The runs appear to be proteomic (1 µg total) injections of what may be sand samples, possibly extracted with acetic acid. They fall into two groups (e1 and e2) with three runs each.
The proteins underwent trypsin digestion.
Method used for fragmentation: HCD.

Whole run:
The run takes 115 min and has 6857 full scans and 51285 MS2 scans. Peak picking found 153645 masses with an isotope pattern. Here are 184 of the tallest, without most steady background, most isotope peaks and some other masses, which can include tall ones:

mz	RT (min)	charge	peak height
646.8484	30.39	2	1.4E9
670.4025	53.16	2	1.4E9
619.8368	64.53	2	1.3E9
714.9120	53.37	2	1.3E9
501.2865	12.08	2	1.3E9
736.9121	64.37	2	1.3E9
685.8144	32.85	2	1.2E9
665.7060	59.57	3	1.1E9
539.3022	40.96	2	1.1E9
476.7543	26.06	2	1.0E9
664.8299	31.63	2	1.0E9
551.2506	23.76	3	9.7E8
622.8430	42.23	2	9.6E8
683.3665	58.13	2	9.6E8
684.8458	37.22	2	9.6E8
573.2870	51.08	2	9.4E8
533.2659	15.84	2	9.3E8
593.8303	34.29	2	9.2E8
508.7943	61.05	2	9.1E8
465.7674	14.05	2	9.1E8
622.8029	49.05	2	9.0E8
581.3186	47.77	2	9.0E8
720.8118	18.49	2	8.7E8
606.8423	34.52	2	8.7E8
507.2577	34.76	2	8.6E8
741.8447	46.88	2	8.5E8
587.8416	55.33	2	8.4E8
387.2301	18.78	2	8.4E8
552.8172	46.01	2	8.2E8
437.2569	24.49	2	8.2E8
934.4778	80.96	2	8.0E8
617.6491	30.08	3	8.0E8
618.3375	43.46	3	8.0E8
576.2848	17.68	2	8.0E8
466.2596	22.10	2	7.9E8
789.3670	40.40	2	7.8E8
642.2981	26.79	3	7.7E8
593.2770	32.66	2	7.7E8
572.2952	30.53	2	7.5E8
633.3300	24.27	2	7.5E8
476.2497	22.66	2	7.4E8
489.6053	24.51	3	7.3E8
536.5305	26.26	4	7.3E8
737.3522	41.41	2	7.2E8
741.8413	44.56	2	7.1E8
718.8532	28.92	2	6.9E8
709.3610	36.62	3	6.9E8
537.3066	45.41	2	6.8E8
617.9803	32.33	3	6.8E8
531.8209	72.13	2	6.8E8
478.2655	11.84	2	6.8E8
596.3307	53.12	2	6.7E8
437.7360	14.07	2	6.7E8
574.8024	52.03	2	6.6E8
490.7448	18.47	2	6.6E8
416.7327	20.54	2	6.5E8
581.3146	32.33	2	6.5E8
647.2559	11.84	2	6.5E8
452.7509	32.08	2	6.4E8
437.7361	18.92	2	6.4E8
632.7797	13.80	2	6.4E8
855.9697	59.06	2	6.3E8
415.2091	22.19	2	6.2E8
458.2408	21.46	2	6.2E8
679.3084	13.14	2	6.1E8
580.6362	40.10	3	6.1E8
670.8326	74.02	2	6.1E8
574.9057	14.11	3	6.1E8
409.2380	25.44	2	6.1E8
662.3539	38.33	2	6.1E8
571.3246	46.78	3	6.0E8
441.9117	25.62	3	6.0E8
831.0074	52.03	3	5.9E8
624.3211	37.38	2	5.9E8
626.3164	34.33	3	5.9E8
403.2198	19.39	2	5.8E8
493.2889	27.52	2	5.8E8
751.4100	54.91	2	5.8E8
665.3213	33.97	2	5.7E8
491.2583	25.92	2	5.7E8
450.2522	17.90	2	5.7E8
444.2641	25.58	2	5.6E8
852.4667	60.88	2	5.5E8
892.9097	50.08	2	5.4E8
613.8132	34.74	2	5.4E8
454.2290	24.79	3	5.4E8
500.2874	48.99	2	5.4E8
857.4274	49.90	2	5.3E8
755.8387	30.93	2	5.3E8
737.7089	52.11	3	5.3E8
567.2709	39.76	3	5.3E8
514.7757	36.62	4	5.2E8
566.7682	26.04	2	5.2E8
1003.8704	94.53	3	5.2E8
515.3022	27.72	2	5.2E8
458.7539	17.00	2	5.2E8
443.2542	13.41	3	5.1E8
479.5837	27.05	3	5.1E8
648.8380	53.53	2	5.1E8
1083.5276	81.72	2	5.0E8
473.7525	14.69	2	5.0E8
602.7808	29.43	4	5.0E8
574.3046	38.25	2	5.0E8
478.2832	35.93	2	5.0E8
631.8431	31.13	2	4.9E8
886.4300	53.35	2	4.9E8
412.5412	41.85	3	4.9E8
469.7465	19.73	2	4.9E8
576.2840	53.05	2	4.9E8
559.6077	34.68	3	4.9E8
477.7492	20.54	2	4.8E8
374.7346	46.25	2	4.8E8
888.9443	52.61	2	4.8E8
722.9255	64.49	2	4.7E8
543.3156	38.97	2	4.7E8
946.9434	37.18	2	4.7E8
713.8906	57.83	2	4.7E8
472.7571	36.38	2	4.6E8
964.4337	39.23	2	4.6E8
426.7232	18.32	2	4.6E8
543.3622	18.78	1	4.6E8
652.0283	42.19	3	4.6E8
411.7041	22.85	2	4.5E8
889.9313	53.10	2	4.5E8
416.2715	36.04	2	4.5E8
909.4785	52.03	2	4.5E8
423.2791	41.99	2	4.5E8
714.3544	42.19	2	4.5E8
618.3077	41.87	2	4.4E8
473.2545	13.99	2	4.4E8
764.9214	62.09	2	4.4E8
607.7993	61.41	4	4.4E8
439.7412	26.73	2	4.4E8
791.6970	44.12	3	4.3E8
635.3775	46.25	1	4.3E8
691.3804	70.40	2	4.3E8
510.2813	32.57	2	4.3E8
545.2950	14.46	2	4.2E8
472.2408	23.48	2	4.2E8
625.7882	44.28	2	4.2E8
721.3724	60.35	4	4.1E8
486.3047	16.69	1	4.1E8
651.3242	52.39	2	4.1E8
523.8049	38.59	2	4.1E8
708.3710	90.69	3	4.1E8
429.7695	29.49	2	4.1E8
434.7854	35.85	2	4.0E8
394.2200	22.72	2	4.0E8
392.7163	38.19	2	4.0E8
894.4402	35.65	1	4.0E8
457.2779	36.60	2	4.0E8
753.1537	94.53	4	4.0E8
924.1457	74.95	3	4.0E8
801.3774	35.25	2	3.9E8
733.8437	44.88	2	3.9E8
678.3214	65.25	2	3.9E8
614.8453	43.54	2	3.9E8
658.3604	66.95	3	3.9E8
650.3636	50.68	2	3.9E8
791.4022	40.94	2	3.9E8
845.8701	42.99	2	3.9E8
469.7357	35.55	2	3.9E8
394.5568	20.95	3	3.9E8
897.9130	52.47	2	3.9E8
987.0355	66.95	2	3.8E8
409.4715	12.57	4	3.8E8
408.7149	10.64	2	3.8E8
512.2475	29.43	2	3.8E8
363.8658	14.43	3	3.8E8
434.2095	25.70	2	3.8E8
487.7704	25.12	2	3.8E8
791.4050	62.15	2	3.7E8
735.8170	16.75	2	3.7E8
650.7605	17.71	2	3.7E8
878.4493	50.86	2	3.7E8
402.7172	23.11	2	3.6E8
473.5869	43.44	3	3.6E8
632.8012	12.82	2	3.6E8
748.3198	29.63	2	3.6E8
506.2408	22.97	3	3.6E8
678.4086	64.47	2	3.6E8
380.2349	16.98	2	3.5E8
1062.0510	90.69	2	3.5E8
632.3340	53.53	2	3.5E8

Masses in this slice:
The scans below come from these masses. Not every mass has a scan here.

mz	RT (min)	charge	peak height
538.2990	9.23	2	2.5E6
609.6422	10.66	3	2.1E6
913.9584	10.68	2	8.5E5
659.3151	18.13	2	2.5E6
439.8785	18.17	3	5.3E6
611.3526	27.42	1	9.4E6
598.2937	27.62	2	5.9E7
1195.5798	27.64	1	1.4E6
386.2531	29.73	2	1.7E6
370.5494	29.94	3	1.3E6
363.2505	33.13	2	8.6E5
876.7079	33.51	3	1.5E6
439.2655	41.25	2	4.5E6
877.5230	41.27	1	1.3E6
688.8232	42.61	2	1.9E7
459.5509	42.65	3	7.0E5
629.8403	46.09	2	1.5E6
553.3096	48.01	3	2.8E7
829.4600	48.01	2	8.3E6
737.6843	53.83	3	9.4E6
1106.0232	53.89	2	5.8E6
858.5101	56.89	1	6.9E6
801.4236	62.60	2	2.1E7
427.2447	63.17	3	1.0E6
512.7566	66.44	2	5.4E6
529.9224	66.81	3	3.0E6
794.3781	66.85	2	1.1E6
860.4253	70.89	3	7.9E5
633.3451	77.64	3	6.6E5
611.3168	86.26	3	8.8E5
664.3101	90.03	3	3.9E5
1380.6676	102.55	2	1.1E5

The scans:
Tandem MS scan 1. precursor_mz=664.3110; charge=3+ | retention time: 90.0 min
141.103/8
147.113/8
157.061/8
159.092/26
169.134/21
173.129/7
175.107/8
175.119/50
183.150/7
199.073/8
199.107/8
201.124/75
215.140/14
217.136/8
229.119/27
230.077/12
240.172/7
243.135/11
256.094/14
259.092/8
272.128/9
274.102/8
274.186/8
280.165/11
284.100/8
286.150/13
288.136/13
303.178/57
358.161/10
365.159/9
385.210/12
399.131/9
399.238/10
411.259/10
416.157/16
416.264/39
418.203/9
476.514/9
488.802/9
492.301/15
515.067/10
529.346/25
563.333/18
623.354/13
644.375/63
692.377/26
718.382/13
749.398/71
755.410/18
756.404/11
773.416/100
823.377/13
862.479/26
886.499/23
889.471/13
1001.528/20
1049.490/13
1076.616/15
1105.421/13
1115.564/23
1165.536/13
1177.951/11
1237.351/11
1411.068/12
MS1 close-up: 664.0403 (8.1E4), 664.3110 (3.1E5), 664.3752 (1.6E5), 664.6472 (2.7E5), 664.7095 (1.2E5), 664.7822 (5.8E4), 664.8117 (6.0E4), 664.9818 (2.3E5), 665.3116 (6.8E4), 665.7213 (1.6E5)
Peak identities:
y1+ +R: 175.119
y2+ +Q: 303.178
y3+ +I: 416.264
y4+ +I: 529.346
y5+ +D: 644.375
y6+ +E: 773.416
y7+ +I: 886.499
y8+ +D: 1001.528
y9+ +N: 1115.564
b3+ +GSE: 274.102
b9+: 1105.421
y2-NH3+: 286.150
y3-NH3+: 399.238
y6-H2O+: 755.410
b3-H2O+: 256.094
int DI-CO: 201.124
int IE-CO: 215.140
int DI: 229.119
int ND: 230.077
int IE: 243.135
int EE: 259.092
int TW: 288.136
int DIE: 358.161
int WND: 416.157
immonium W: 159.092
Sequence: GSEETWWNDIEDIIQR
Match confidence: 0.99
Runners-up: none in contention

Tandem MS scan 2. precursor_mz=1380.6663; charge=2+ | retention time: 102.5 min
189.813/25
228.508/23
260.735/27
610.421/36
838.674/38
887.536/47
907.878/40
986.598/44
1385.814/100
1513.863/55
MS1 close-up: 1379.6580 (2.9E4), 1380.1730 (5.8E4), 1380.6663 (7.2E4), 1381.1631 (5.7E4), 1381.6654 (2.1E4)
Peak identities:
y9+: 887.536
y10+ +V: 986.598
y15+: 1385.814
y16+ +Q: 1513.863
Sequence: GEYC(+57.02)MFNDDIQGTAAVVVAGLLASTR isolated at M+2
Match confidence: 0.55
Runners-up: none in contention

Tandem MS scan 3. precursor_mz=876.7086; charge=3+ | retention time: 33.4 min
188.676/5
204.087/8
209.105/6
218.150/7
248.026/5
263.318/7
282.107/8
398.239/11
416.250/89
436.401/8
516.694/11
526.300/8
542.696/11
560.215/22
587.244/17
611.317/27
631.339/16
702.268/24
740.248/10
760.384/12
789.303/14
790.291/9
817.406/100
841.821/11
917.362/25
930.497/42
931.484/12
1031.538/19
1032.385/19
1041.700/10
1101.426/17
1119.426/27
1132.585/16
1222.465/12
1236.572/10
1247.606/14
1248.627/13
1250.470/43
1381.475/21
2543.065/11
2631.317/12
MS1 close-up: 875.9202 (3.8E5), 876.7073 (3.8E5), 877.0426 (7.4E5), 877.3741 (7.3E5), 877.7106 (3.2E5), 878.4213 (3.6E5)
Peak identities:
y2+ +AK: 218.150
y4+ +PT: 416.250
y6+ +SQ: 631.339
y7+ +E: 760.384
y8+ +G: 817.406
y9+ +I: 930.497
y10+ +T: 1031.538
y11+ +T: 1132.585
y12+ +D: 1247.606
b5+: 587.244
b6+ +D: 702.268
b7+ +S: 789.303
b8+ +Q: 917.362
b9+ +D: 1032.385
b9++: 516.694
b10+ +S: 1119.426
b10++: 560.215
b11+ +M: 1250.470
y4-H2O+: 398.239
y5-H2O+: 526.300
b10-H2O+: 1101.426
b13-NH3++: 740.248
b14-H2O++: 790.291
a11+: 1222.465
Sequence: RAEDDDSQDSMMDTTIGESQPTAK
Match confidence: 0.99
Runners-up: none in contention

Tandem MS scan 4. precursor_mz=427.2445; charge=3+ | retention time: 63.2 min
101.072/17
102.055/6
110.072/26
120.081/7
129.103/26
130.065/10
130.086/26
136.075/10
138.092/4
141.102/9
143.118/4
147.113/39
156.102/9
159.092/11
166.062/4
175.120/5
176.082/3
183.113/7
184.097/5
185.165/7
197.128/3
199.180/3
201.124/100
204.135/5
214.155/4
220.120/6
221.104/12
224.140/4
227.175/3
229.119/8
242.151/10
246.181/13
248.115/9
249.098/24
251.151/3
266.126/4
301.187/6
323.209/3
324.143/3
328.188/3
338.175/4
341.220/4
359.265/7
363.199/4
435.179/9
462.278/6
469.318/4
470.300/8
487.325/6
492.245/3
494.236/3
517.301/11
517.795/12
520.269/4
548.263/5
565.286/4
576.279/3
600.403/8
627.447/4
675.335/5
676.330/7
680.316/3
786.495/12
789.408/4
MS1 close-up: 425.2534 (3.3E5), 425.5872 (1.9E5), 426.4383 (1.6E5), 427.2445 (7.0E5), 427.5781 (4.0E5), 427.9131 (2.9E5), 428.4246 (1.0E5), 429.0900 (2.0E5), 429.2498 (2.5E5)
Peak identities:
y1+ +K: 147.113
y2+ +V: 246.181
y3+ +L: 359.265
y4+ +Q: 487.325
y5+ +I: 600.403
y6+ +W: 786.495
y7++ +H: 462.278
b2+ +DL: 229.119
b4+ +QH: 494.236
b5+ +W: 680.316
y1-H2O+: 129.103
y1-NH3+: 130.086
y4-NH3+: 470.300
y8-NH3++: 517.795
a2+: 201.124
int LQ-CO: 214.155
int LQ: 242.151
int QH: 266.126
int HW: 324.143
int QLV: 341.220
int LQHW: 565.286
immonium Q: 101.072
immonium H: 110.072
immonium W: 159.092
Sequence: DLQHWIQLVK
Match confidence: 0.99
Runners-up: none in contention

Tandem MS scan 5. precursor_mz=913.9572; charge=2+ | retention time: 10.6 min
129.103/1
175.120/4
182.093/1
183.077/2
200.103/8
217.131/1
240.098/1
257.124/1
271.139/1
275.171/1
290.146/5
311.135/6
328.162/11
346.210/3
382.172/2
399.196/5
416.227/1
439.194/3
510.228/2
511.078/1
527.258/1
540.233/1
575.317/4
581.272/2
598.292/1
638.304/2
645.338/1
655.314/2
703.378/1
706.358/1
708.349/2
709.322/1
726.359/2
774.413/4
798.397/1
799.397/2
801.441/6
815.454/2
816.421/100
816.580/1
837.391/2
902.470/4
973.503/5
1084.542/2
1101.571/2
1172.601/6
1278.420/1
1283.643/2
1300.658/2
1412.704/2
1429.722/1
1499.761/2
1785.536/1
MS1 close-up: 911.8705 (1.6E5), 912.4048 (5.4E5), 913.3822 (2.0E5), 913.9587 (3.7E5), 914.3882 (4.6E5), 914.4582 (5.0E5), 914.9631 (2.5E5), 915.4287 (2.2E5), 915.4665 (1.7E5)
Peak identities:
y2+ +QK: 275.171
y3+ +A: 346.210
y5+ +TQ: 575.317
y6+ +Q: 703.378
y7+ +A: 774.413
y8+ +Q: 902.470
y9+ +A: 973.503
y10+ +Q: 1101.571
y11+ +A: 1172.601
y12+ +Q: 1300.658
y14+ +AQ: 1499.761
b2+ +AQ: 200.103
b3+ +Q: 328.162
b4+ +A: 399.196
b5+ +Q: 527.258
b6+ +Q: 655.314
b7+ +A: 726.359
y1-H2O+: 129.103
y10-NH3+: 1084.542
y12-NH3+: 1283.643
y13-NH3++: 706.358
b2-H2O+: 182.093
b2-NH3+: 183.077
b3-NH3+: 311.135
b4-NH3+: 382.172
b5-NH3+: 510.228
b7-H2O+: 708.349
b7-NH3+: 709.322
b8-NH3+: 837.391
int AQA: 271.139
Sequence: AQQAQQAQAQAQTQAQK
Match confidence: 0.99
Runners-up: none in contention

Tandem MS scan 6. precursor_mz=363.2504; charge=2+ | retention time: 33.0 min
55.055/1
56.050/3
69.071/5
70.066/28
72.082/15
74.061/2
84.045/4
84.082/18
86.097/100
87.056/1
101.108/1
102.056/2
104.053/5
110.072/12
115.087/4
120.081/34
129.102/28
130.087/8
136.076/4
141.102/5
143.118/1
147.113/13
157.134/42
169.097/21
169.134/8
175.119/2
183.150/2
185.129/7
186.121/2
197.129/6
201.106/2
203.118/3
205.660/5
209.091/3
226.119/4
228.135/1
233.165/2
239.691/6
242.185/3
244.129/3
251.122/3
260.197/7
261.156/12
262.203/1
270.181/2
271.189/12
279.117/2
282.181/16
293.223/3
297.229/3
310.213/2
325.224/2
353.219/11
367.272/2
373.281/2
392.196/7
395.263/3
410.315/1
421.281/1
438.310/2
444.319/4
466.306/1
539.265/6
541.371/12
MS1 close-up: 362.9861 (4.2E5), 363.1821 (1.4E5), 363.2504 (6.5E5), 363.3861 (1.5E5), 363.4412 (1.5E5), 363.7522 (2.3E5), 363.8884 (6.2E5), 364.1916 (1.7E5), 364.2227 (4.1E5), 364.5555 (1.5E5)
Peak identities:
y1+ +K: 147.113
y2+ +L: 260.197
y3+ +I: 373.281
y4+ +A: 444.319
y5+ +P: 541.371
y5++: 271.189
b2+ +AI: 185.129
b3+ +P: 282.181
b4+ +A: 353.219
b5+ +I: 466.306
y1-H2O+: 129.102
y1-NH3+: 130.087
y2-H2O+: 242.185
a2+: 157.134
a4+: 325.224
a5+: 438.310
int PA-CO: 141.102
int PA: 169.097
int IPAI: 395.263
immonium P: 70.066
immonium K-NH3: 84.082
immonium L/I: 86.097
immonium K: 101.108
Sequence: AIPAILK
Match confidence: 0.90
Runners-up: none in contention

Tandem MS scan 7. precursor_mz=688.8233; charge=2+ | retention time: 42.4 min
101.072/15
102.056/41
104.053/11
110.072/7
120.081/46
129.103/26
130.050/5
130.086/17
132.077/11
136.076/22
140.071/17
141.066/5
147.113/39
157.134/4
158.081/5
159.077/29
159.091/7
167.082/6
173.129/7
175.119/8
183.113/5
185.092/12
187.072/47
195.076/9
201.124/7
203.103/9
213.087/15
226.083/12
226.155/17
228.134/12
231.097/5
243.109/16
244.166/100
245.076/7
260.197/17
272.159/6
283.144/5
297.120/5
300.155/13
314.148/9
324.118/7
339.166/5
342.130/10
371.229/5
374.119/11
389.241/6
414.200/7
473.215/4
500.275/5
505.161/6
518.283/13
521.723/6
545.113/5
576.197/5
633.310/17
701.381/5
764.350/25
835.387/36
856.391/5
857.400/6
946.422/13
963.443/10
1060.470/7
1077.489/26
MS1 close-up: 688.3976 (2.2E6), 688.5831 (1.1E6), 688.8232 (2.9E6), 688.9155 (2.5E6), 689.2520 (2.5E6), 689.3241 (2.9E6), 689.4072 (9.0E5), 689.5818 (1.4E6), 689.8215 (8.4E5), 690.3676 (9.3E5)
Peak identities:
y1+ +K: 147.113
y2+ +I: 260.197
y3+ +E: 389.241
y4+ +E: 518.283
y5+ +D: 633.310
y6+ +M: 764.350
y7+ +A: 835.387
y8+ +Q: 963.443
y9+ +N: 1077.489
b2+ +DA: 187.072
b3+ +L: 300.155
b4+ +N: 414.200
y1-H2O+: 129.103
y1-NH3+: 130.086
y3-H2O+: 371.229
y4-H2O+: 500.275
y8-NH3+: 946.422
y9-NH3+: 1060.470
a2+: 159.077
a3+: 272.159
int NQA: 314.148
int DEE: 374.119
int MDEE: 505.161
immonium Q: 101.072
immonium E: 102.056
immonium M: 104.053
Sequence: DALNQAMDEEIK
Match confidence: 0.99
Runners-up: none in contention

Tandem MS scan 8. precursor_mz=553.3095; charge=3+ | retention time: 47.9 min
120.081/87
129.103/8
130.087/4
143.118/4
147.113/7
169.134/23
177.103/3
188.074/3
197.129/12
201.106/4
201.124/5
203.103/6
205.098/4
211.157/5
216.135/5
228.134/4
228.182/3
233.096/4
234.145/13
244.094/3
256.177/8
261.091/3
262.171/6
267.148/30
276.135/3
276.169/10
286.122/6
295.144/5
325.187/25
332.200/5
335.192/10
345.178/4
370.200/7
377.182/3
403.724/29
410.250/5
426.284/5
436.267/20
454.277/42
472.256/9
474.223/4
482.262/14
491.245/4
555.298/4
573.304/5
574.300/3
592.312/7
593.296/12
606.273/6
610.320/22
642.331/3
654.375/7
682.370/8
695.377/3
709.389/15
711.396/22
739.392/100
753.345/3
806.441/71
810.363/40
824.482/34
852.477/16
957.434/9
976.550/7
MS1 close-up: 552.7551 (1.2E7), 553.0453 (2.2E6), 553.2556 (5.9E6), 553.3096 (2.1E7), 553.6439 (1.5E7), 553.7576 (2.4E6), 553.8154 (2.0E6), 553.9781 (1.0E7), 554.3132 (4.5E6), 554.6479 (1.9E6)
Peak identities:
y1+ +K: 147.113
y2+ +S: 234.145
y3+ +T: 335.192
y4+ +F: 482.262
y5+ +Q: 610.320
y6+ +V: 709.389
y7+ +P: 806.441
y7++: 403.724
y9+ +GL: 976.550
b2+ +RV: 256.177
b4+ +PT: 454.277
b5++ +P: 276.169
b6+ +M: 682.370
b7+ +G: 739.392
b7++: 370.200
b8+ +L: 852.477
y1-H2O+: 129.103
y1-NH3+: 130.087
y2-H2O+: 216.135
y5-H2O+: 592.312
y5-NH3+: 593.296
b4-H2O+: 436.267
a2+: 228.182
a4+: 426.284
a6+: 654.375
a7+: 711.396
a8+: 824.482
int VP-CO: 169.134
int VP: 197.129
int VQ: 228.134
int QF: 276.135
int PMG: 286.122
int PVQ: 325.187
int QFT: 377.182
int PVQF: 472.256
int PVQFT: 573.304
immonium F: 120.081
Sequence: RVPTPMGLPVQFTSK
Match confidence: 0.99
Runners-up: none in contention
Probably mixed in: FFGFDQESK [z=2] - b2+ 295.144, y4+ 491.245, y5+ 606.273, y6+ 753.345, y7+ 810.363, y8+ 957.434

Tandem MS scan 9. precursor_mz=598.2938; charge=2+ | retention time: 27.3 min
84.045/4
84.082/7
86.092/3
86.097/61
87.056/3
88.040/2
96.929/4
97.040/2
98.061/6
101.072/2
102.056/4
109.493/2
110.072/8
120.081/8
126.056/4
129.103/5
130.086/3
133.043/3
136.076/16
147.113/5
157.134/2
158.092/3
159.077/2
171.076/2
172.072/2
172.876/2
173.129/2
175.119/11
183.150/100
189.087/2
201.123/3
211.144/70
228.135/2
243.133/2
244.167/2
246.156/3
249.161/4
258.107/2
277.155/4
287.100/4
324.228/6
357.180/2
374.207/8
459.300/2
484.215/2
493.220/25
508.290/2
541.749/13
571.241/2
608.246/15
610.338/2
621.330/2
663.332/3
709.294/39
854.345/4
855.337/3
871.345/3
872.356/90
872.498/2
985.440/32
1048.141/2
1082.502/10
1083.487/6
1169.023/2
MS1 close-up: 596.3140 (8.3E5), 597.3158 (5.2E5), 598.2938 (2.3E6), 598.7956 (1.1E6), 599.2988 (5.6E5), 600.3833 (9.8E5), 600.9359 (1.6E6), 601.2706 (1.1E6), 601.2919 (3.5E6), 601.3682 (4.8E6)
Peak identities:
y1+ +R: 175.119
y2+ +A: 246.156
y4+ +SC(+57.02): 493.220
y5+ +D: 608.246
y6+ +T: 709.294
y7+ +Y: 872.356
y8+ +I: 985.440
y9+ +P: 1082.502
y9++: 541.749
b2+ +LP: 211.144
b3+ +I: 324.228
y1-NH3+: 158.092
y7-H2O+: 854.345
y7-NH3+: 855.337
y8-H2O++: 484.215
a2+: 183.150
int IY-CO: 249.161
int IY: 277.155
int PIY: 374.207
immonium L/I: 86.097
immonium D: 88.040
immonium C(cam): 133.043
immonium Y: 136.076
Sequence: LPIYTDSC(+57.02)AR
Match confidence: 0.99
Runners-up: none in contention

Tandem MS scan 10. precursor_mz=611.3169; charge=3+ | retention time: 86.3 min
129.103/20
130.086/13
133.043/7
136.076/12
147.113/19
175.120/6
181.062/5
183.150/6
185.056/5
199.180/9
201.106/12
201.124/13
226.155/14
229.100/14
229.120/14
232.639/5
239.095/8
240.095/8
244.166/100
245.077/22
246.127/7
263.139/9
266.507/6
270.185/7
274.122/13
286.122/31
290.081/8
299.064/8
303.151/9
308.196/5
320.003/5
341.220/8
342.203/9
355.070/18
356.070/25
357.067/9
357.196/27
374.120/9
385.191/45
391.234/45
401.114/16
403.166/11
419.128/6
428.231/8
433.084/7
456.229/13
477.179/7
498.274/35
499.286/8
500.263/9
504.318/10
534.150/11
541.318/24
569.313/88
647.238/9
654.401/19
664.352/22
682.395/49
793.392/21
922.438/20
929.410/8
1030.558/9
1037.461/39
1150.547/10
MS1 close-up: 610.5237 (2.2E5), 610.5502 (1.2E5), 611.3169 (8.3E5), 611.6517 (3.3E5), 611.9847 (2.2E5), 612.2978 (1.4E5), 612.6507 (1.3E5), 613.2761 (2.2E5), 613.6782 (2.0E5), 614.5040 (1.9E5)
Peak identities:
y1+ +K: 147.113
y2+ +P: 244.166
y3+ +F: 391.234
y4+ +L: 504.318
y5+ +C(+57.02): 664.352
y6+ +E: 793.392
y7+ +E: 922.438
y8+ +D: 1037.461
y9+ +L: 1150.547
b2+ +PM: 229.100
b3+ +G: 286.122
b4+ +V: 385.191
b5+ +L: 498.274
b6+ +A: 569.313
b7+ +L: 682.395
y1-H2O+: 129.103
y1-NH3+: 130.086
y2-H2O+: 226.155
a2+: 201.106
a4+: 357.196
a6+: 541.318
a7+: 654.401
int LD-CO: 201.124
int LD: 229.120
int DE: 245.077
int C(+57.02)L-CO: 246.127
int C(+57.02)L: 274.122
int EC(+57.02): 290.081
int GVLA: 341.220
int LLD: 342.203
int DEE: 374.120
int EC(+57.02)L: 403.166
int DEEC(+57.02): 534.150
immonium C(cam): 133.043
Sequence: PMGVLALLDEEC(+57.02)LFPK
Match confidence: 0.99
Runners-up: none in contention

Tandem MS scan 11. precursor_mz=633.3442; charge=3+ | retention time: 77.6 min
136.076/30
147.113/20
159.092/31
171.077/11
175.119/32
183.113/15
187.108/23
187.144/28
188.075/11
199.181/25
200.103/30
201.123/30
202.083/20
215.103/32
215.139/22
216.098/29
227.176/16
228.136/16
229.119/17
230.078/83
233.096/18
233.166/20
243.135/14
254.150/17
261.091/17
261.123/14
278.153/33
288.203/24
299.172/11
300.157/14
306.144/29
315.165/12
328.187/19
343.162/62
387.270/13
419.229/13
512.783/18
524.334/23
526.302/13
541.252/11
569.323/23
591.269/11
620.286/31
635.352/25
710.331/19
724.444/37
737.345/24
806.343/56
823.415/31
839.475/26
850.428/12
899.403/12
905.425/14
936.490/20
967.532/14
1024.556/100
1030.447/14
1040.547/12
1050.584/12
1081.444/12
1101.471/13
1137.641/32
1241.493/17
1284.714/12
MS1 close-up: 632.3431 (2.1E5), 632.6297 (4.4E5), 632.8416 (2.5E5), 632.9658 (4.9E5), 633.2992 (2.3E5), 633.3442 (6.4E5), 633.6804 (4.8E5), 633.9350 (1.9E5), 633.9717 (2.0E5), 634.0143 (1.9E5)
Peak identities:
y1+ +R: 175.119
y2+ +L: 288.203
y3+ +V: 387.270
y4+ +H: 524.334
y6+ +SI: 724.444
y7+ +D: 839.475
y8+ +Q: 967.532
y9+ +G: 1024.556
y9++: 512.783
y10+ +L: 1137.641
y10++: 569.323
y11+ +F: 1284.714
b2+ +ND: 230.078
b3+ +L: 343.162
a2+: 202.083
a3+: 315.165
int LGQ: 299.172
int SAF: 306.144
int ISAF: 419.229
Sequence: NDLISAFLGQDSIHVLR
Match confidence: 0.99
Runners-up: none in contention

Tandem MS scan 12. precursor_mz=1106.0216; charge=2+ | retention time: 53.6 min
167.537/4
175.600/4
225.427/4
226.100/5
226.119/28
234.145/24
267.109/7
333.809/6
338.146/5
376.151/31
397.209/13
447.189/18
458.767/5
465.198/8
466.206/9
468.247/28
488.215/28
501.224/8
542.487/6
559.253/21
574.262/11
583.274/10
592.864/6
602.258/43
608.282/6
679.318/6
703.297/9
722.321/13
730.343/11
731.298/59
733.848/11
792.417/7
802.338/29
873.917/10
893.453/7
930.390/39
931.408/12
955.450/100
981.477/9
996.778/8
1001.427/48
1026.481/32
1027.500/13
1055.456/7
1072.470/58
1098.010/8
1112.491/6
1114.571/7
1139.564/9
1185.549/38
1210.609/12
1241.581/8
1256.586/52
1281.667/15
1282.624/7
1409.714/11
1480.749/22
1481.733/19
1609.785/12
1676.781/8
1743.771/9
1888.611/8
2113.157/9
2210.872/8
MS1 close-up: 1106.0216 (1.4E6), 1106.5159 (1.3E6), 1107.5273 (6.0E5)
Peak identities:
y2+ +SK: 234.145
y3+ +Y: 397.209
y4+ +A: 468.247
y5+ +D: 583.274
y6+ +F: 730.343
y8+ +PQ: 955.450
y9+ +A: 1026.481
y10+ +L: 1139.564
y11+ +A: 1210.609
y12+ +A: 1281.667
y13+ +Q: 1409.714
y14+ +A: 1480.749
y15+ +E: 1609.785
y16++ +H: 873.917
b4+: 465.198
b5+ +H: 602.258
b6+ +E: 731.298
b7+ +A: 802.338
b8+ +Q: 930.390
b9+ +A: 1001.427
b10+ +A: 1072.470
b11+ +L: 1185.549
b12+ +A: 1256.586
b16+: 1743.771
b3-H2O+: 376.151
b4-H2O+: 447.189
b10-NH3+: 1055.456
a5+: 574.262
int PQ: 226.119
int HE: 267.109
int AHE: 338.146
int HEAQ: 466.206
int PQFD: 488.215
int PQFDA: 559.253
Sequence: (+42.01)-SYTAHEAQAALAPQFDAYSK
Match confidence: 0.99
Runners-up: none in contention

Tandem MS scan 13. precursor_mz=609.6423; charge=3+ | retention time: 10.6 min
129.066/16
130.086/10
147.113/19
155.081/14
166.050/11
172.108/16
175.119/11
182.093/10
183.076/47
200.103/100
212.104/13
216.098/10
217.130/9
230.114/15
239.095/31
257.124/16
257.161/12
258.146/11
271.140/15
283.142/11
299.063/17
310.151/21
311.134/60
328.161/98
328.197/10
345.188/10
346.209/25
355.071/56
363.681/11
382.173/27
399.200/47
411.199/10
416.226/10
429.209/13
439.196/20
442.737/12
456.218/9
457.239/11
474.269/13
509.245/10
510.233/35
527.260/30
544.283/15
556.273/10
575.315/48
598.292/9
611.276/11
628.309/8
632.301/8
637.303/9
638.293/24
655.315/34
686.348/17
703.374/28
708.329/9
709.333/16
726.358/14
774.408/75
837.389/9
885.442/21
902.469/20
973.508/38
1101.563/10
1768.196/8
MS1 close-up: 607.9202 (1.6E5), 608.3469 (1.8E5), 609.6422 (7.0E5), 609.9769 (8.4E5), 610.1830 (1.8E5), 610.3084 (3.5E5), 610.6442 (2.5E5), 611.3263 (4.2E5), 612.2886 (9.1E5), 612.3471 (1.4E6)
Same neutral mass as scan 5, at another charge and at about the same time. Recurring here: that scan's b7+, y3+, y5+, y6+, y7+, y8+, y9+ and y10+.
Peak identities:
y1+ +K: 147.113
y3+ +AQ: 346.209
y4+ +Q: 474.269
y5+ +T: 575.315
y6+ +Q: 703.374
y7+ +A: 774.408
y8+ +Q: 902.469
y9+ +A: 973.508
y10+ +Q: 1101.563
b2+ +AQ: 200.103
b3+ +Q: 328.161
b4+ +A: 399.200
b5+ +Q: 527.260
b6+ +Q: 655.315
b7+ +A: 726.358
y1-NH3+: 130.086
y2-H2O+: 257.161
y2-NH3+: 258.146
y3-H2O+: 328.197
y4-NH3+: 457.239
y6-NH3+: 686.348
y8-NH3+: 885.442
y8-H2O++: 442.737
b2-H2O+: 182.093
b2-NH3+: 183.076
b3-H2O+: 310.151
b3-NH3+: 311.134
b4-NH3+: 382.173
b5-H2O+: 509.245
b5-NH3+: 510.233
b6-H2O+: 637.303
b6-NH3+: 638.293
b7-NH3+: 709.333
b8-NH3+: 837.389
a2+: 172.108
int QT-H2O: 212.104
int QT: 230.114
int QQ: 257.124
int AQA: 271.140
int QAQT: 429.209
int QQAQ: 456.218
Sequence: AQQAQQAQAQAQTQAQK
Match confidence: 0.85
Runners-up: QAQAQQAQAQAQTQAQK - 0.15

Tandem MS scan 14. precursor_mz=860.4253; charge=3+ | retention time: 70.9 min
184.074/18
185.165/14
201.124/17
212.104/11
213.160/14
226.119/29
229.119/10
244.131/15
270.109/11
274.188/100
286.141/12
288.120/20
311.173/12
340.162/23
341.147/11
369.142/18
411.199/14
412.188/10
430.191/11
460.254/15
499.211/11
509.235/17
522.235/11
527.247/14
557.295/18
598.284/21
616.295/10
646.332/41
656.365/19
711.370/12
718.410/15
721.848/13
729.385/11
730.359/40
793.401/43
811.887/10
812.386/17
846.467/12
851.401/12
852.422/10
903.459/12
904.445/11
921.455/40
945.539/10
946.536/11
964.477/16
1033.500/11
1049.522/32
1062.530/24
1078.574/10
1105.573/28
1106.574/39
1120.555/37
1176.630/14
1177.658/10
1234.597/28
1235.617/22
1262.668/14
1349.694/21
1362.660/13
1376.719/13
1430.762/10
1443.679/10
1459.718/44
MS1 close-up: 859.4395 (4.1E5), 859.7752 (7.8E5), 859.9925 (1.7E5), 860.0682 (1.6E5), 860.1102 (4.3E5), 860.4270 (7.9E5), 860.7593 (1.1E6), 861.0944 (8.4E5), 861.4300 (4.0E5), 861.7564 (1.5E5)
Peak identities:
y2+ +VR: 274.188
y4+ +AD: 460.254
y5+ +W: 646.332
y6+ +F: 793.401
y7+ +Q: 921.455
y8+ +Q: 1049.522
y10+ +NA: 1234.597
y11+ +Q: 1362.660
y12++ +P: 730.359
y13++ +Y: 811.887
b5+: 430.191
b7+ +SV: 616.295
b8+ +I: 729.385
b11+ +VEY: 1120.555
b14+ +PQN: 1459.718
y12-NH3++: 721.848
b3-H2O+: 212.104
b4-H2O+: 341.147
b5-H2O+: 412.188
b6-H2O+: 499.211
b7-H2O+: 598.284
b8-H2O+: 711.370
int VI-CO: 185.165
int VE-CO: 201.124
int VI: 213.160
int PQ: 226.119
int VE: 229.119
int ASE-H2O: 270.109
int ADV: 286.141
int ASE: 288.120
int PQN: 340.162
int PQNA: 411.199
y13++ isotope: 812.386
Sequence: AASEASVIVEYPQNAQQFWADVR
Match confidence: 0.99
Runners-up: none in contention

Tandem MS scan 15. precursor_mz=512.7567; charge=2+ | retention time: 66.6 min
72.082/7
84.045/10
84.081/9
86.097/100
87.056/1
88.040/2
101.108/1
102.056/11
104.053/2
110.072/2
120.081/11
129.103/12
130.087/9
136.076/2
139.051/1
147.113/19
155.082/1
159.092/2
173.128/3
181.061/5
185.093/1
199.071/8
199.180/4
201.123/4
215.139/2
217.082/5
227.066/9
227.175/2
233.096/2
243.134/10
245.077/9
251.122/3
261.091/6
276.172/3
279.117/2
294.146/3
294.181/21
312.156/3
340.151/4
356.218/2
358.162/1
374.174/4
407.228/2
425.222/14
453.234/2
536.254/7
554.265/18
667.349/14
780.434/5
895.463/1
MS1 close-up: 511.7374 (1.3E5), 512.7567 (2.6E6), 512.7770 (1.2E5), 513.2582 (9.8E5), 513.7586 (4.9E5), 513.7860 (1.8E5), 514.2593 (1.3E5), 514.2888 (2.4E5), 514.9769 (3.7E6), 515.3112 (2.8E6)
Peak identities:
y1+ +K: 147.113
y2+ +F: 294.181
y3+ +M: 425.222
y4+ +E: 554.265
y5+ +L: 667.349
y6+ +L: 780.434
y7+ +D: 895.463
b2+ +ED: 245.077
b3+ +L: 358.162
y1-H2O+: 129.103
y1-NH3+: 130.087
y2-H2O+: 276.172
y4-H2O+: 536.254
b2-H2O+: 227.066
b3-H2O+: 340.151
b4-H2O+: 453.234
a1+: 102.056
a2+: 217.082
int LL-CO: 199.180
int LE-CO: 215.139
int LL: 227.175
int EM-CO: 233.096
int LE: 243.134
int MF-CO: 251.122
int EM: 261.091
int MF: 279.117
int LLE: 356.218
int LEM: 374.174
immonium E-H2O: 84.045
immonium K-NH3: 84.081
immonium L/I: 86.097
immonium D: 88.040
immonium K: 101.108
immonium M: 104.053
immonium F: 120.081
Sequence: EDLLEMFK
Match confidence: 0.99
Runners-up: none in contention

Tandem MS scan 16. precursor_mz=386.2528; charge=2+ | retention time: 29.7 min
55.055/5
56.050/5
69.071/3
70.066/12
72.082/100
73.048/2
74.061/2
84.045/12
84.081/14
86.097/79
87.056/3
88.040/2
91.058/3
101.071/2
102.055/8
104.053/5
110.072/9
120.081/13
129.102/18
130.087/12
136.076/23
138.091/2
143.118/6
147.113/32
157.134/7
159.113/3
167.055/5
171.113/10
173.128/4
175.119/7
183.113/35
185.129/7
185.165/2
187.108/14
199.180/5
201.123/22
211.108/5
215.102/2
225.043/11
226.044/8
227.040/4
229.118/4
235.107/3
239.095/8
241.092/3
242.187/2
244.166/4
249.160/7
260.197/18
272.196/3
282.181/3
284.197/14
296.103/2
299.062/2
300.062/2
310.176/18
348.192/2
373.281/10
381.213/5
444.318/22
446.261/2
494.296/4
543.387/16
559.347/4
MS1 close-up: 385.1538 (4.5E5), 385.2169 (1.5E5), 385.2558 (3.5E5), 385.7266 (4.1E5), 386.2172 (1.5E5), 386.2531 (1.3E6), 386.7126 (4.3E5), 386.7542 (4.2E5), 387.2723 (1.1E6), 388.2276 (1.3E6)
Peak identities:
y1+ +K: 147.113
y2+ +I: 260.197
y3+ +L: 373.281
y4+ +A: 444.318
y5+ +V: 543.387
y5++: 272.196
b2+ +EV: 229.118
y1-H2O+: 129.102
y1-NH3+: 130.087
y2-H2O+: 242.187
b2-H2O+: 211.108
b3-H2O+: 310.176
b4-H2O+: 381.213
b5-H2O+: 494.296
a1+: 102.055
a2+: 201.123
int VA-CO: 143.118
int AL-CO: 157.134
int VA: 171.113
int AL: 185.129
int VAL: 284.197
immonium V: 72.082
immonium E-H2O: 84.045
immonium K-NH3: 84.081
immonium L/I: 86.097
Sequence: EVVALIK
Match confidence: 0.99
Runners-up: none in contention

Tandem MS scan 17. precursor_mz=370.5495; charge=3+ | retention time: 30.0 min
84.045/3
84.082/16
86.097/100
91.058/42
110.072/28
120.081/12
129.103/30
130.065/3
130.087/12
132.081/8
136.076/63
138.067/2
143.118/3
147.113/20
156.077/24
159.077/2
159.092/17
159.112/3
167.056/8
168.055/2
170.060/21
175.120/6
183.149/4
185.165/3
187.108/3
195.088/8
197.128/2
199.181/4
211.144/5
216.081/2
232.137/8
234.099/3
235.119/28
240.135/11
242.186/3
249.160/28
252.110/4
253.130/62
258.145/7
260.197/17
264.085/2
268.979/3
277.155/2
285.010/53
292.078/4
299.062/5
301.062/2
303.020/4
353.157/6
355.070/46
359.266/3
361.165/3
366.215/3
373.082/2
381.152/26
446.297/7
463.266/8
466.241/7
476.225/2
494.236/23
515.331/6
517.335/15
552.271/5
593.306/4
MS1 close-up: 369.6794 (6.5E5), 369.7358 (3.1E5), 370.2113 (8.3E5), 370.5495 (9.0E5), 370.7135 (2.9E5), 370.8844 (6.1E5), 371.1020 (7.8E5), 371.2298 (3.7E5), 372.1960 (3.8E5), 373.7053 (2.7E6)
Peak identities:
y1+ +K: 147.113
y2+ +L: 260.197
y3+ +V: 359.266
y4+ +S: 446.297
y5+ +A: 517.335
b2+ +HG: 195.088
b3+ +G: 252.110
b4+ +E: 381.152
b5+ +L: 494.236
b6+ +V: 593.306
y1-H2O+: 129.103
y1-NH3+: 130.087
y2-H2O+: 242.186
b3-H2O+: 234.099
b5-H2O+: 476.225
a4+: 353.157
a5+: 466.241
int VAS-H2O: 240.135
int VAS: 258.145
immonium E-H2O: 84.045
immonium K-NH3: 84.082
immonium L/I: 86.097
immonium H: 110.072
Sequence: HGGELVASVLK
Match confidence: 0.99
Runners-up: none in contention

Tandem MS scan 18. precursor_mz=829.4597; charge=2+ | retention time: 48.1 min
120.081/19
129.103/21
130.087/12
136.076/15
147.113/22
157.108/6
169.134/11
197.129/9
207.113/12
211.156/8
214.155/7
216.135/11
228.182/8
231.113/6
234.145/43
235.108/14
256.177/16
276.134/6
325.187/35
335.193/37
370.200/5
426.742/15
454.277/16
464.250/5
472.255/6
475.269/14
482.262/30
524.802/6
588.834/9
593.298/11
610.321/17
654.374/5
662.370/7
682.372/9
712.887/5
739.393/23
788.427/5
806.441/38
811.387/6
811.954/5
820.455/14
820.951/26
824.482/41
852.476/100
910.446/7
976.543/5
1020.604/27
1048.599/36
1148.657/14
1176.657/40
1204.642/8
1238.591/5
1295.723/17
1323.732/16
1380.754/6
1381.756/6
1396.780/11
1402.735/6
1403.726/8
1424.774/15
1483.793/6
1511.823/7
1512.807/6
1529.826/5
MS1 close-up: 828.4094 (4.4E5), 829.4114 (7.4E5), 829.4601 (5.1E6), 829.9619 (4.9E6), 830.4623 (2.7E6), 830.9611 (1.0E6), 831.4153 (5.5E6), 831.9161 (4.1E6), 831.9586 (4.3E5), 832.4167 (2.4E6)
Same neutral mass as scan 8, in a different charge state and at about the same time. The peaks in common include scan 8's b8+, y1+, y2+, y3+, y4+, y5+, y7+ and y9+.
Peak identities:
y1+ +K: 147.113
y2+ +S: 234.145
y3+ +T: 335.193
y4+ +F: 482.262
y5+ +Q: 610.321
y7+ +PV: 806.441
y9+ +GL: 976.543
y11+ +PM: 1204.642
y13+ +PT: 1402.735
b2+ +RV: 256.177
b4+ +PT: 454.277
b6+ +PM: 682.372
b7+ +G: 739.393
b7++: 370.200
b8+ +L: 852.476
b8++: 426.742
b9++ +P: 475.269
b10+ +V: 1048.599
b10++: 524.802
b11+ +Q: 1176.657
b11++: 588.834
b12+ +F: 1323.732
b12++: 662.370
b13+ +T: 1424.774
b13++: 712.887
y1-H2O+: 129.103
y1-NH3+: 130.087
y2-H2O+: 216.135
y4-H2O+: 464.250
y5-NH3+: 593.298
y7-H2O+: 788.427
y14-H2O+: 1483.793
a2+: 228.182
a6+: 654.374
a8+: 824.482
a10+: 1020.604
a11+: 1148.657
a12+: 1295.723
a13+: 1396.780
precursor-H2O++: 820.455
precursor-NH3++: 820.951
int VP-CO: 169.134
int VP: 197.129
int QF: 276.134
int PVQ: 325.187
int PVQF: 472.255
immonium F: 120.081
Sequence: RVPTPMGLPVQFTSK
Match confidence: 0.99
Runners-up: none in contention

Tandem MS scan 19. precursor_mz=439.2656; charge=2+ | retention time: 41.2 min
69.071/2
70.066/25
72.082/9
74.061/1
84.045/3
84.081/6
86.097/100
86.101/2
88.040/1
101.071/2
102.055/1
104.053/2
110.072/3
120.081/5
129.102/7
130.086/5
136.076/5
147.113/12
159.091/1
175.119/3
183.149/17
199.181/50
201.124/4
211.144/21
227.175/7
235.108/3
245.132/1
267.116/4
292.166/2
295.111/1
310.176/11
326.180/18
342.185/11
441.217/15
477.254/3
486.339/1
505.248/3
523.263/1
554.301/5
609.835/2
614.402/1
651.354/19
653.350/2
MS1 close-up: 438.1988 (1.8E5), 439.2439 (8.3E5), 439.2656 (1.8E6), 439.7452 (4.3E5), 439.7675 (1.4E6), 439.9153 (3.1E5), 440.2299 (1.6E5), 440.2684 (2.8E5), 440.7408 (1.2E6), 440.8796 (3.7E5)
Peak identities:
y1+ +K: 147.113
y2+ +Y: 310.176
y3+ +M: 441.217
y4+ +I: 554.301
y5+ +P: 651.354
y5++: 326.180
b2+ +LI: 227.175
y1-H2O+: 129.102
y1-NH3+: 130.086
y2-H2O+: 292.166
a2+: 199.181
int IP-CO: 183.149
int IP: 211.144
int IM: 245.132
int MY-CO: 267.116
int MY: 295.111
int PIM: 342.185
int PIMY: 505.248
immonium P: 70.066
immonium K-NH3: 84.081
immonium L/I: 86.097
immonium M: 104.053
immonium Y: 136.076
Sequence: LIPIMYK
Match confidence: 0.99
Runners-up: none in contention

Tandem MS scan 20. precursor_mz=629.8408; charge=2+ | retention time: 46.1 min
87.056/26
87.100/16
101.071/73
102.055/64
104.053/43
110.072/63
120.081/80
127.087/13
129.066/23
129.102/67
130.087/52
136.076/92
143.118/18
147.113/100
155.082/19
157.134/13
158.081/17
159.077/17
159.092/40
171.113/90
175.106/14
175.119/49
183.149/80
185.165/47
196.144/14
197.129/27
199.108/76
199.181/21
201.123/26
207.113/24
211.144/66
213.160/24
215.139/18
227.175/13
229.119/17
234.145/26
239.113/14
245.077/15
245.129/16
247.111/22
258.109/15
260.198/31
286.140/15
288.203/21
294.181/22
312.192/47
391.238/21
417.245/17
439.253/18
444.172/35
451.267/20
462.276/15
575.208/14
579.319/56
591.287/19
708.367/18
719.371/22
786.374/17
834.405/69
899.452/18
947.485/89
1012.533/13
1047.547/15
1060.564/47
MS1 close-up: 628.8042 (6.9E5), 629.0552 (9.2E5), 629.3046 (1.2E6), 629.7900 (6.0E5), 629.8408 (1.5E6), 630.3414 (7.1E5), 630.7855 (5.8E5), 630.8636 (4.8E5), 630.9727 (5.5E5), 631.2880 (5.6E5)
Peak identities:
y1+ +K: 147.113
y2+ +L: 260.198
y3+ +M: 391.238
y4+ +A: 462.276
y6+ +EQ: 719.371
y7+ +D: 834.405
y8+ +L: 947.485
y9+ +L: 1060.564
y10++ +P: 579.319
b2+ +TP: 199.108
b3+ +L: 312.192
y1-H2O+: 129.102
y1-NH3+: 130.087
b3-H2O+: 294.181
a2+: 171.113
int PLLD: 439.253
int DEQA: 444.172
immonium Q: 101.071
immonium E: 102.055
immonium M: 104.053
Sequence: TPLLDEQAMLK
Match confidence: 0.99
Runners-up: none in contention

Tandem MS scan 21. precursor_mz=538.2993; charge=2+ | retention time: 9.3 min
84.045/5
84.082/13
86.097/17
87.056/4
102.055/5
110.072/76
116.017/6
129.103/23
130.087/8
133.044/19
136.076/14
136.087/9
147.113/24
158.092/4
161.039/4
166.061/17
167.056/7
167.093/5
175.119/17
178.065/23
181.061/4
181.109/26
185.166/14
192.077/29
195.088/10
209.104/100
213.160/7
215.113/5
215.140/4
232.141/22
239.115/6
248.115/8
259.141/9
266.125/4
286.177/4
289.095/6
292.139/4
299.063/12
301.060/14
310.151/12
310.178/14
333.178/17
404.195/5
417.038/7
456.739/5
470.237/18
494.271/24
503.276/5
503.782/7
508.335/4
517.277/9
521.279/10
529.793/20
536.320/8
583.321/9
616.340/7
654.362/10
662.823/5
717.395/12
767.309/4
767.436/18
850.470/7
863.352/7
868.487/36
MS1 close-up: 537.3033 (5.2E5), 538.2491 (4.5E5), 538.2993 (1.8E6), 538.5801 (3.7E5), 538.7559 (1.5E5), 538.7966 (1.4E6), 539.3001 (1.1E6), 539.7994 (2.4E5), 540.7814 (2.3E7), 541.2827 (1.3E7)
Peak identities:
y1+ +R: 175.119
y2+ +G: 232.141
y5+ +IHT: 583.321
b2+ +AH: 209.104
y1-NH3+: 158.092
y2-NH3+: 215.113
y7-NH3+: 850.470
y8-NH3++: 494.271
a2+: 181.109
precursor-NH3++: 529.793
immonium Q-NH3: 84.045
immonium L/I: 86.097
immonium H: 110.072
Sequence: AHQRIHTGR
Match confidence: 0.55
Runners-up: none in contention

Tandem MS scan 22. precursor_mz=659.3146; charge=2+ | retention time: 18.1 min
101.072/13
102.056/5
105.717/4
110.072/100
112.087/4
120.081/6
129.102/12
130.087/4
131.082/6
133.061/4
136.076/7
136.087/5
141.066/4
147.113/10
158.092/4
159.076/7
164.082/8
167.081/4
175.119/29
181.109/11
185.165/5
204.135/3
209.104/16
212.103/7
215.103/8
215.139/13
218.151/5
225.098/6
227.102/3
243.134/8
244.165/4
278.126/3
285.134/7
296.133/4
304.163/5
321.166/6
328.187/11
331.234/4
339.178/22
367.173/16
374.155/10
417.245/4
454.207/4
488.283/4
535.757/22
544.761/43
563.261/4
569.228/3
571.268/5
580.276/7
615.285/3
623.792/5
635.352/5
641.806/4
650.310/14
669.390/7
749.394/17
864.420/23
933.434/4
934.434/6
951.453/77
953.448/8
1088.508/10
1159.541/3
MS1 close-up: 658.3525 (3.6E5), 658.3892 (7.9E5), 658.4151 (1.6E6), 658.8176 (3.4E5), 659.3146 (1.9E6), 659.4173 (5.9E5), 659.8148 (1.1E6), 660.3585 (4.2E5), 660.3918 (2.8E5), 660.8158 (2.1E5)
Peak identities:
y1+ +R: 175.119
y2+ +E: 304.163
y3+ +I: 417.245
y4+ +A: 488.283
y5+ +F: 635.352
y6+ +N: 749.394
y7+ +D: 864.420
y8+ +S: 951.453
y9+ +H: 1088.508
y9++: 544.761
y10+ +A: 1159.541
y10++: 580.276
y11++ +S: 623.792
b2+ +AS: 159.076
b4+ +AH: 367.173
b5+ +S: 454.207
b6+ +D: 569.228
y1-NH3+: 158.092
y8-H2O+: 933.434
y8-NH3+: 934.434
y9-H2O++: 535.757
y10-H2O++: 571.268
y11-NH3++: 615.285
b2-H2O+: 141.066
b3-H2O+: 212.103
a2+: 131.082
a4+: 339.178
precursor-H2O++: 650.310
int AH-CO: 181.109
int AH: 209.104
int IE-CO: 215.139
int HS: 225.098
int IE: 243.134
int SAH-H2O: 278.126
int SAH: 296.133
immonium E: 102.056
immonium H: 110.072
immonium R-NH3: 112.087
immonium F: 120.081
Sequence: ASAHSDNFAIER
Match confidence: 0.99
Runners-up: none in contention

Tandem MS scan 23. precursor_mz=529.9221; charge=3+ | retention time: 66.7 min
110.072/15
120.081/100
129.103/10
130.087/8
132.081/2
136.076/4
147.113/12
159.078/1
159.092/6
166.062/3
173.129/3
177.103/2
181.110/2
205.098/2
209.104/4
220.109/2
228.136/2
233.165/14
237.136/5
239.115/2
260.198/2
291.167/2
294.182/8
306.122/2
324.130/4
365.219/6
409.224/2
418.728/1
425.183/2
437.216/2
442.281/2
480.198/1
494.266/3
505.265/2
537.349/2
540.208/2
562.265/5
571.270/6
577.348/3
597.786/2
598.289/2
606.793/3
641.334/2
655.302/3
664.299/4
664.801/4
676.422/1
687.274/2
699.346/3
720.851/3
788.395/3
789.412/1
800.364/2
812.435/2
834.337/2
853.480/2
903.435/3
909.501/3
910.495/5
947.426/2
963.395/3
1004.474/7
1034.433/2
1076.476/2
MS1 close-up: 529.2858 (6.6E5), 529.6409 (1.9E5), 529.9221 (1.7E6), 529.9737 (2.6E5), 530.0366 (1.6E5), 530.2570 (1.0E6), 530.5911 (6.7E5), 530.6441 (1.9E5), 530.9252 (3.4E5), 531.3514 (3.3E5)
Peak identities:
y1+ +K: 147.113
y2+ +F: 294.182
y3+ +A: 365.219
y4+ +E: 494.266
y5+ +F: 641.334
y6+ +F: 788.395
y7+ +D: 903.435
y8+ +T: 1004.474
y9++ +H: 571.270
y10++ +A: 606.793
y11++ +D: 664.299
y12++ +L: 720.851
b7+: 800.364
b8+ +F: 947.426
y1-H2O+: 129.103
y1-NH3+: 130.087
y9-H2O++: 562.265
y10-H2O++: 597.786
y11-H2O++: 655.302
b9-H2O+: 1076.476
a2+: 233.165
int AH-CO: 181.110
int AH: 209.104
int HT: 239.115
int DAH: 324.130
int LDAH: 437.216
immonium H: 110.072
immonium F: 120.081
y10-H2O++ isotope: 598.289
y11++ isotope: 664.801
Sequence: FLDAHTDFFEAFK
Match confidence: 0.99
Runners-up: none in contention

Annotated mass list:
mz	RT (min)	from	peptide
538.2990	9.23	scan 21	AHQRIHTGR (uncertain)
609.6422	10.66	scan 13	AQQAQQAQAQAQTQAQK
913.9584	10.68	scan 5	AQQAQQAQAQAQTQAQK
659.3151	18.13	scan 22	ASAHSDNFAIER
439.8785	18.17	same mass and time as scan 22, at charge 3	ASAHSDNFAIER
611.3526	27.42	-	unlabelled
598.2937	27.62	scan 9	LPIYTDSC(+57.02)AR
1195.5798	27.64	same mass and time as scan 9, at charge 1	LPIYTDSC(+57.02)AR
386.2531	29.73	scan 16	EVVALIK
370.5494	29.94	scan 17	HGGELVASVLK
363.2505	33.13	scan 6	AIPAILK
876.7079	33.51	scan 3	RAEDDDSQDSMMDTTIGESQPTAK
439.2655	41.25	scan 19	LIPIMYK
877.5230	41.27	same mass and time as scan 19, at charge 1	LIPIMYK
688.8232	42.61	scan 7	DALNQAMDEEIK
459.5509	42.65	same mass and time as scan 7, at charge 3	DALNQAMDEEIK
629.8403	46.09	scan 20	TPLLDEQAMLK
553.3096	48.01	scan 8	RVPTPMGLPVQFTSK
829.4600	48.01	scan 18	RVPTPMGLPVQFTSK
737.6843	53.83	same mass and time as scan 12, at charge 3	(+42.01)-SYTAHEAQAALAPQFDAYSK
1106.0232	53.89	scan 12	(+42.01)-SYTAHEAQAALAPQFDAYSK
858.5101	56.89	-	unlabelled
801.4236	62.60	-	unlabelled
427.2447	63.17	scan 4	DLQHWIQLVK
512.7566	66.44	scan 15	EDLLEMFK
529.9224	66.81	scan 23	FLDAHTDFFEAFK
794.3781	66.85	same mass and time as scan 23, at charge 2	FLDAHTDFFEAFK
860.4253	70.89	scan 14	AASEASVIVEYPQNAQQFWADVR
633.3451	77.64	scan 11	NDLISAFLGQDSIHVLR
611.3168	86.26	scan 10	PMGVLALLDEEC(+57.02)LFPK
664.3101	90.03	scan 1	GSEETWWNDIEDIIQR
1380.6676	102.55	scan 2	GEYC(+57.02)MFNDDIQGTAAVVVAGLLASTR isolated at M+2 (uncertain)